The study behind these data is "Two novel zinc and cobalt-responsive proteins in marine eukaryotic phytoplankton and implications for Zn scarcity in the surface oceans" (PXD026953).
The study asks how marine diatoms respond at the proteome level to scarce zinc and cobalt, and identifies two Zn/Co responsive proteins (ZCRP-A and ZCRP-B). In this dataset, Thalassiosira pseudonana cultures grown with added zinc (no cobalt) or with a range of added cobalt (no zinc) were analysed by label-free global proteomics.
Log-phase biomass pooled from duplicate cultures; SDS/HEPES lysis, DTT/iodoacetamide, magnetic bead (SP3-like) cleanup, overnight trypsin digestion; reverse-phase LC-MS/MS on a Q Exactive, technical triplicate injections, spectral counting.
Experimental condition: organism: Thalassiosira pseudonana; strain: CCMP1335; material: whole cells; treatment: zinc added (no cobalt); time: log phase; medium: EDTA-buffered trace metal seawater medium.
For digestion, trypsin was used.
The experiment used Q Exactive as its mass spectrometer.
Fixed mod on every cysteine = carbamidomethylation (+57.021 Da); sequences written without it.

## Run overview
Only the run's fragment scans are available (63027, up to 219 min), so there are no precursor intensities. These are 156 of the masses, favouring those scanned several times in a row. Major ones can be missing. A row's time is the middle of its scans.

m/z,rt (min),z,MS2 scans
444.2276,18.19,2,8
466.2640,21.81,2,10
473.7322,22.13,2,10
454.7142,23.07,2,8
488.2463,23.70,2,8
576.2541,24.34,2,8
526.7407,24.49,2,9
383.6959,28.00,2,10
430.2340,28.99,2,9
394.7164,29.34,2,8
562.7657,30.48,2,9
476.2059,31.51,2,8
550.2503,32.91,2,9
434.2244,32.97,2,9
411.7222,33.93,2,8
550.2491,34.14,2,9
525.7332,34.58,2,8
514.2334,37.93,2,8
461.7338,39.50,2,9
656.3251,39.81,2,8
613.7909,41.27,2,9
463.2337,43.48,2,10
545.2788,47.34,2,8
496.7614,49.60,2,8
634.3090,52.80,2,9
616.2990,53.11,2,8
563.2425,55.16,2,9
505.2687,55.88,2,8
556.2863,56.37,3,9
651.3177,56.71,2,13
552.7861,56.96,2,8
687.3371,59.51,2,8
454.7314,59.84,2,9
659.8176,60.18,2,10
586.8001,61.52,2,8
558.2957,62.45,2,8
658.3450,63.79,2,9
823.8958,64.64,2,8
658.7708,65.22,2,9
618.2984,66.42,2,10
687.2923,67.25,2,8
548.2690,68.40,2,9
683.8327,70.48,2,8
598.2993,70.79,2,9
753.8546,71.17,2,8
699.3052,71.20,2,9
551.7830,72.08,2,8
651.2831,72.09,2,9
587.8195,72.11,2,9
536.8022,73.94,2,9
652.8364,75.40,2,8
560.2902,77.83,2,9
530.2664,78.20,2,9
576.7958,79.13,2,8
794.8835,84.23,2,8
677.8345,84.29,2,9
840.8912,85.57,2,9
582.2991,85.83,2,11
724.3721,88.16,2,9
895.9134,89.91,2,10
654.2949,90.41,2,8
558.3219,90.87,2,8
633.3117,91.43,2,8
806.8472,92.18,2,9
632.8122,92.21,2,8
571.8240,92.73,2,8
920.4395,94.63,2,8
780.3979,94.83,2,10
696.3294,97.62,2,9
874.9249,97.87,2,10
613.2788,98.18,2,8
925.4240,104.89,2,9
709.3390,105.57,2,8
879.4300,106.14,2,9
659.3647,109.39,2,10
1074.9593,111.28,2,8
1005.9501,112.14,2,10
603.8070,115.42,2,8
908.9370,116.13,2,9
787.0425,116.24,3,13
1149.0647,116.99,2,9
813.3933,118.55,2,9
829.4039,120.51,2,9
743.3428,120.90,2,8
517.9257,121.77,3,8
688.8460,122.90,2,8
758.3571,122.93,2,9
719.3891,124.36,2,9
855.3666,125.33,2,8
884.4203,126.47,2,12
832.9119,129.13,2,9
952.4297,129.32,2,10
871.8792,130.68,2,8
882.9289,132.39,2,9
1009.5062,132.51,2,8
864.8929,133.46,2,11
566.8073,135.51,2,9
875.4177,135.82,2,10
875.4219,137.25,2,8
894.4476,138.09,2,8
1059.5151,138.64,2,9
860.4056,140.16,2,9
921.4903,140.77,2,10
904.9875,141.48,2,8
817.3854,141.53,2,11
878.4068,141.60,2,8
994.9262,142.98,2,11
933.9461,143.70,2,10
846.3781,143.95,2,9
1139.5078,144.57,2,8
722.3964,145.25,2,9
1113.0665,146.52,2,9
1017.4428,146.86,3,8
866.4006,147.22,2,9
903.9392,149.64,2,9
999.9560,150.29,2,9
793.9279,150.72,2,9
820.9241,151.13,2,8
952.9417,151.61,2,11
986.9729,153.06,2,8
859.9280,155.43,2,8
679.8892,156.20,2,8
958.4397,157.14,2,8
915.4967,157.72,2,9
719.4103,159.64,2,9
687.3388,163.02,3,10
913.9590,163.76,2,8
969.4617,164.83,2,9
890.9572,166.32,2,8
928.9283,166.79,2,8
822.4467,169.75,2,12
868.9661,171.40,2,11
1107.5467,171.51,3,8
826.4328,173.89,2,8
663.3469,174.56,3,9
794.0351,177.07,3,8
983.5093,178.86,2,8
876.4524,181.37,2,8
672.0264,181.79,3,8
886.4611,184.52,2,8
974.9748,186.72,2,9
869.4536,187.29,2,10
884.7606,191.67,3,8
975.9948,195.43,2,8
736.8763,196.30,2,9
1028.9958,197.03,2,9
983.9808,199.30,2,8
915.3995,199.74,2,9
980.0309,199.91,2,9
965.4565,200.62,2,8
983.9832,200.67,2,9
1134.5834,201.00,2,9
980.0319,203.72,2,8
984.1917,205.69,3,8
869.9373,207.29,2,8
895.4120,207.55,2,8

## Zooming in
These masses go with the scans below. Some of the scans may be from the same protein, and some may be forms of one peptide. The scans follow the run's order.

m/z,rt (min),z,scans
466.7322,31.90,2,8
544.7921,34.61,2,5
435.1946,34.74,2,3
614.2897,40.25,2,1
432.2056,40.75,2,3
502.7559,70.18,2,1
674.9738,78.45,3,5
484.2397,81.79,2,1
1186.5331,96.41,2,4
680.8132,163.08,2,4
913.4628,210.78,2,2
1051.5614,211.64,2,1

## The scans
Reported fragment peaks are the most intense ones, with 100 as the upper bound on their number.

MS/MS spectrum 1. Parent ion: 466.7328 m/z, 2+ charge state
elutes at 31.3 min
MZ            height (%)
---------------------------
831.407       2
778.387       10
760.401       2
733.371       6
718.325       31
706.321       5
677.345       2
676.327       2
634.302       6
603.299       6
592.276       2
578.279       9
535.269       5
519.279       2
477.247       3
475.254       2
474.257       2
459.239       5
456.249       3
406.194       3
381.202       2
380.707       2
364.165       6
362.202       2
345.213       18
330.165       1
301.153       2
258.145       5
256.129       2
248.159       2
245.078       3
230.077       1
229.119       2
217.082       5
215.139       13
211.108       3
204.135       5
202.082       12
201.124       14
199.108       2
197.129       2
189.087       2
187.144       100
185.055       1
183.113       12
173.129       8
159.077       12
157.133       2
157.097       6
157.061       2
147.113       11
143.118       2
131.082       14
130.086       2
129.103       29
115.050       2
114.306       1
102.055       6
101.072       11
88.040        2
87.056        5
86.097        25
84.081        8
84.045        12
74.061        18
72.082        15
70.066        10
Labelled peaks: {"Imm-P": 70.07, "a(1)": 74.06, "Imm-E-H2O": 84.05, "Imm-K-NH3": 84.08, "Imm-L/I": 86.10, "Imm-D": 88.04, "Imm-E": 102.06, "y(1)-H2O": 129.10, "y(1)-NH3": 130.09, "y(1)": 147.11, "a(2)": 187.14, "b(2)-H2O": 197.13, "int PT": 199.11, "b(2)": 215.14, "int DE-CO": 217.08, "y(4)-NH3++": 229.12, "int DE": 245.08, "y(2)": 248.16, "b(3)": 330.17, "y(3)": 345.21, "y(4)-H2O": 456.25, "y(4)": 474.26, "y(5)": 603.30, "y(6)": 718.33, "y(7)": 831.41}
Candidate: TLDEEPTK
Match probability: 0.99

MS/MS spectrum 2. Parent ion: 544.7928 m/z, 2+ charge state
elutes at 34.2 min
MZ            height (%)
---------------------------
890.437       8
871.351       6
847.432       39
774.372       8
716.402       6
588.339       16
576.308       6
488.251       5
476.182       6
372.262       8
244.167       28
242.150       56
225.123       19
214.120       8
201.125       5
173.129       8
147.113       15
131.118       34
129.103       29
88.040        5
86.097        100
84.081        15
Labelled peaks: {"Imm-K-NH3": 84.08, "Imm-L/I": 86.10, "y(1)-H2O": 129.10, "y(1)": 147.11, "b(2)-NH3": 225.12, "b(2)": 242.15, "y(2)": 244.17, "y(3)": 372.26, "int MQSE": 476.18, "y(8)++": 488.25, "y(5)": 588.34, "y(6)": 716.40, "y(7)": 847.43}
Candidate: LQMQSEKPK
Match probability: 0.99

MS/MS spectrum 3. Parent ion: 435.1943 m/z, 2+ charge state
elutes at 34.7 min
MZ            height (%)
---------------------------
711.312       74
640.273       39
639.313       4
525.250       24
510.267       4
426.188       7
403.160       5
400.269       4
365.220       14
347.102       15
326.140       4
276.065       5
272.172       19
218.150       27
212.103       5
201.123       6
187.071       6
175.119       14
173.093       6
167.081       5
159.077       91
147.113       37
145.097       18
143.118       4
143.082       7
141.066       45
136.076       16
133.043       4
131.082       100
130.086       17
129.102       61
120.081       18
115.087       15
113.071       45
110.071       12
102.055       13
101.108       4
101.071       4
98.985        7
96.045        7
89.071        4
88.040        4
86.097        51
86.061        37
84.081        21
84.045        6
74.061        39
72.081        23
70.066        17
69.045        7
Labelled peaks: {"Imm-T": 74.06, "Imm-K-NH3": 84.08, "Imm-D": 88.04, "Imm-K": 101.11, "Imm-F": 120.08, "y(1)-H2O": 129.10, "y(1)-NH3": 130.09, "a(2)": 131.08, "Imm-C(cam)": 133.04, "b(2)-H2O": 141.07, "int TA-CO": 145.10, "y(1)": 147.11, "b(2)": 159.08, "int TA": 173.09, "int AD": 187.07, "y(2)-NH3": 201.12, "b(3)-H2O": 212.10, "y(2)": 218.15, "int DC": 276.07, "int ADC": 347.10, "y(3)": 365.22, "prec-H2O++": 426.19, "y(4)": 525.25, "y(5)": 640.27, "y(6)": 711.31}
Candidate: GTADCFAK
Match probability: 0.98

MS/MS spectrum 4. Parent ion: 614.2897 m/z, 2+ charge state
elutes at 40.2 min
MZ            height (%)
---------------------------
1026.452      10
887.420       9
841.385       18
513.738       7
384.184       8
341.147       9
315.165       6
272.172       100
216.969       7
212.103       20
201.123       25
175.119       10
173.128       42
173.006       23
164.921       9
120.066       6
Labelled peaks: {"y(1)": 175.12, "b(2)": 212.10, "y(2)": 272.17, "b(3)": 341.15, "b(8)": 841.39, "y(8)": 887.42}
Candidate: NPEASVNEDPR
Match probability: 0.80
Could also be: TVNAGLDDHER via the M+1 peak (0.05)
The fragments do not clearly separate these candidates.

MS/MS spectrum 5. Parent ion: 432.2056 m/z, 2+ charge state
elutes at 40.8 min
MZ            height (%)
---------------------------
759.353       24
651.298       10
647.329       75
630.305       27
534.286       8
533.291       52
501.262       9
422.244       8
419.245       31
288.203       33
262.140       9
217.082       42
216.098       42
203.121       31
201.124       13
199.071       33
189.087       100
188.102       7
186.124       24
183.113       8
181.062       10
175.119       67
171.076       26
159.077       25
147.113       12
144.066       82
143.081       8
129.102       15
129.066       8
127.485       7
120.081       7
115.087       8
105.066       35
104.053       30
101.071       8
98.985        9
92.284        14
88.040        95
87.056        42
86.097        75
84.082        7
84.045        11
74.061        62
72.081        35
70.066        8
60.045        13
Labelled peaks: {"Imm-T": 74.06, "Imm-L/I": 86.10, "Imm-N": 87.06, "a(1)": 88.04, "Imm-M": 104.05, "y(1)": 175.12, "int TN-CO": 188.10, "a(2)": 189.09, "b(2)-H2O": 199.07, "int TN": 216.10, "b(2)": 217.08, "y(2)": 288.20, "y(3)": 419.25, "y(4)": 533.29, "y(5)-NH3": 630.31, "y(5)": 647.33}
Candidate: DTNNMLR
Match probability: 0.95

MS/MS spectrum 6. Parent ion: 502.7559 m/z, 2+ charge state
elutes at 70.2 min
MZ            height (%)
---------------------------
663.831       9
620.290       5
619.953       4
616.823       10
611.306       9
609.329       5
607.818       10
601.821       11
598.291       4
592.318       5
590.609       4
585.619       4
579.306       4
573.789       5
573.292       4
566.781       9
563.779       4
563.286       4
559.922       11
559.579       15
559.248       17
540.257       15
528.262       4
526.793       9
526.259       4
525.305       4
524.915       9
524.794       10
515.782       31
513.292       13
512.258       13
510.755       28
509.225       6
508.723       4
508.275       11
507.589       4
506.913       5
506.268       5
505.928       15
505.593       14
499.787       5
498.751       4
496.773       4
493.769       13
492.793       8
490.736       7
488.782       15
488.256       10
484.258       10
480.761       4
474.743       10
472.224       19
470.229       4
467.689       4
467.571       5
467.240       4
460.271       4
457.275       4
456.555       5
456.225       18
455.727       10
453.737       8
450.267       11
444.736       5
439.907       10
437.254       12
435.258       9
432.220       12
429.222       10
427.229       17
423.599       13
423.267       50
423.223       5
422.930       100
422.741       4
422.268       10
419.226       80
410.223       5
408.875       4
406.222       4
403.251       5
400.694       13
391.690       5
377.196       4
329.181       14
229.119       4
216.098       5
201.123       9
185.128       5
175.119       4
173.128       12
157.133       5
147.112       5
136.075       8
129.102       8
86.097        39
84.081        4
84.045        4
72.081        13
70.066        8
Labelled peaks: no ion series assigned
Candidate: no reliable match

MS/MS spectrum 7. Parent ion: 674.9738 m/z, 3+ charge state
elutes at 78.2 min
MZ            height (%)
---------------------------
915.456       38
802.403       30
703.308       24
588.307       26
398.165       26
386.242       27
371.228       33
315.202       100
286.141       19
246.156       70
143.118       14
Labelled peaks: {"int GDI": 286.14, "y(3)": 315.20, "y(4)": 386.24, "b(6)": 703.31, "y(9)": 915.46}
Candidate: CKEGDINQYAEEEAAPAK
Match probability: 0.60

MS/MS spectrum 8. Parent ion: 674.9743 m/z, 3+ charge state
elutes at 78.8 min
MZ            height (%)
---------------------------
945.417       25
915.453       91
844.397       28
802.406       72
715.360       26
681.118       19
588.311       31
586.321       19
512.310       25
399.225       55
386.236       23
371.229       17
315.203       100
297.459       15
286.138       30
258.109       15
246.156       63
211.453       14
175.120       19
Labelled peaks: {"int GDI": 286.14, "y(3)": 315.20, "y(4)": 386.24, "y(6)": 586.32, "y(7)": 715.36, "y(8)": 844.40, "y(9)": 915.45, "b(8)": 945.42}
Candidate: CKEGDINQYAEEEAAPAK
Match probability: 0.90

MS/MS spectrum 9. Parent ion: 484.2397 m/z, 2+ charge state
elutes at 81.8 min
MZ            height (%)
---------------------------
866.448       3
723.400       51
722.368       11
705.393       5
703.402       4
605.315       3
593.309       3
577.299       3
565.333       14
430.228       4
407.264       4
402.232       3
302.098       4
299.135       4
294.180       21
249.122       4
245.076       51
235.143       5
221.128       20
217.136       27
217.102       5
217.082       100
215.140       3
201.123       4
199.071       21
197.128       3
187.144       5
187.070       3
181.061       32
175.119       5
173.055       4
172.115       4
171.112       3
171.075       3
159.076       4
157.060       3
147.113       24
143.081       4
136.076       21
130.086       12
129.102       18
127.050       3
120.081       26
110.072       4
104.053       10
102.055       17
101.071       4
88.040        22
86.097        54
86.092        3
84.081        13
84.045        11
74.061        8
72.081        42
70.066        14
Labelled peaks: {"Imm-T": 74.06, "Imm-E-H2O": 84.05, "Imm-K-NH3": 84.08, "Imm-L/I": 86.10, "a(1)": 88.04, "Imm-E": 102.06, "Imm-F": 120.08, "y(1)-H2O": 129.10, "y(1)-NH3": 130.09, "y(1)": 147.11, "int GT": 159.08, "int EG": 187.07, "a(2)": 217.08, "b(2)": 245.08, "y(2)": 294.18, "b(3)": 302.10, "y(3)": 407.26, "y(5)": 565.33, "y(7)-H2O": 705.39, "y(7)": 723.40}
Candidate: DEGTSALFK
Match probability: 0.99

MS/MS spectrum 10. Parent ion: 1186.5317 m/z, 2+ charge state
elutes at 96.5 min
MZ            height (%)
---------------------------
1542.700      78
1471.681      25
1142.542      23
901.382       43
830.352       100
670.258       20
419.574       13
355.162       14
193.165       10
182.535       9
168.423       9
Labelled peaks: {"y(9)": 830.35, "y(10)": 901.38, "b(10)": 1142.54, "b(13)": 1471.68, "b(14)": 1542.70}
Candidate: TLDEEPTKEVEAEAPAADGEEAA
Match probability: 0.60

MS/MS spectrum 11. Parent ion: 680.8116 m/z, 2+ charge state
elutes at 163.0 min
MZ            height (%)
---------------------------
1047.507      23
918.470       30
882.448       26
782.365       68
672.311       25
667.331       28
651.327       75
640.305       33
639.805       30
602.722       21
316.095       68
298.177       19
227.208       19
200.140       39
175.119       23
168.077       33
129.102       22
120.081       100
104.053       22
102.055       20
Labelled peaks: no ion series assigned
Candidate: no reliable match

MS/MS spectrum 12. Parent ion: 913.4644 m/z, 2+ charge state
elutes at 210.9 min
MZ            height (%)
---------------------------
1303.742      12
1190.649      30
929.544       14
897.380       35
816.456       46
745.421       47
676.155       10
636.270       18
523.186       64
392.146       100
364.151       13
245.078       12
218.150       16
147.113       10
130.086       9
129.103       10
Labelled peaks: {"y(1)-H2O": 129.10, "y(1)-NH3": 130.09, "y(1)": 147.11, "y(2)": 218.15, "b(2)": 245.08, "a(3)": 364.15, "b(3)": 392.15, "b(4)": 523.19, "b(5)": 636.27, "y(9)": 745.42, "y(10)": 816.46, "b(7)": 897.38, "y(11)": 929.54, "y(13)": 1190.65, "y(14)": 1303.74}
Candidate: [Acetyl]-SDFMINFLAGGVSGAVAK
Match probability: 0.99

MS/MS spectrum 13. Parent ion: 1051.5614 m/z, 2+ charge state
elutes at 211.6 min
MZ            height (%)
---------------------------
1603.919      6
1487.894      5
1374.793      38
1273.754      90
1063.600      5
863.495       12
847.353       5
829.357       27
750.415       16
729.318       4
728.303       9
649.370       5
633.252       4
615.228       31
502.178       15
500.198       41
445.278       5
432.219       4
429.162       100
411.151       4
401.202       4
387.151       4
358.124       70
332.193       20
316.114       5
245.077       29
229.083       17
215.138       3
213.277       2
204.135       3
Labelled peaks: {"y(2)": 204.14, "int LT": 215.14, "b(2)": 229.08, "int DE": 245.08, "int DEA": 316.11, "y(4)": 332.19, "b(3)": 358.12, "int DEAA": 387.15, "int ADLT": 401.20, "b(4)-H2O": 411.15, "b(4)": 429.16, "y(5)": 445.28, "b(5)": 500.20, "b(6)": 615.23, "y(7)": 649.37, "b(7)": 728.30, "y(8)": 750.42, "b(8)": 829.36, "y(9)": 863.50, "y(13)": 1273.75, "y(14)": 1374.79, "y(15)": 1487.89}
Candidate: [Acetyl]-ADEAADLTPITVITGFLGAGK
Match probability: 0.90

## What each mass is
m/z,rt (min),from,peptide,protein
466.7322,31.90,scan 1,TLDEEPTK,Urea transporter (B8C8U3)
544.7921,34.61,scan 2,LQMQSEKPK,ANT1
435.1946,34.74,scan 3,GTADCFAK,ANT1
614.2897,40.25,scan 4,NPEASVNEDPR (uncertain),"FAS1 domain-containing protein (B8LEA0), if the peptide is right"
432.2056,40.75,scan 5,DTNNMLR,ANT1
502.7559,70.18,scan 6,unlabelled,-
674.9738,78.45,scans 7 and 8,CKEGDINQYAEEEAAPAK,Urea transporter (B8C8U3)
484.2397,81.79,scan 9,DEGTSALFK,ANT1
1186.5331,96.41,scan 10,TLDEEPTKEVEAEAPAADGEEAA (uncertain),"Urea transporter (B8C8U3), if the peptide is right"
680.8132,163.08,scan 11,unlabelled,-
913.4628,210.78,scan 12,[Acetyl]-SDFMINFLAGGVSGAVAK,ANT1
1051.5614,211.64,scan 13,[Acetyl]-ADEAADLTPITVITGFLGAGK,CobW C-terminal domain-containing protein (B8BVJ4)

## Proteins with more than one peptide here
- Scans 1 and 8: 2 peptides of Urea transporter (THAPSDRAFT_24250, B8C8U3, Thalassiosira pseudonana). These scans cover residues 676-701 of its 716 residues. Scans 7 and 10 may belong here too.
- Scans 2, 3, 5, 9 and 12: 5 peptides of ADP/ATP translocase (ANT1, B8BR30, Thalassiosira pseudonana). These scans cover residues 2-19, 202-208, 237-245, 252-259 and 263-271 of its 302 residues.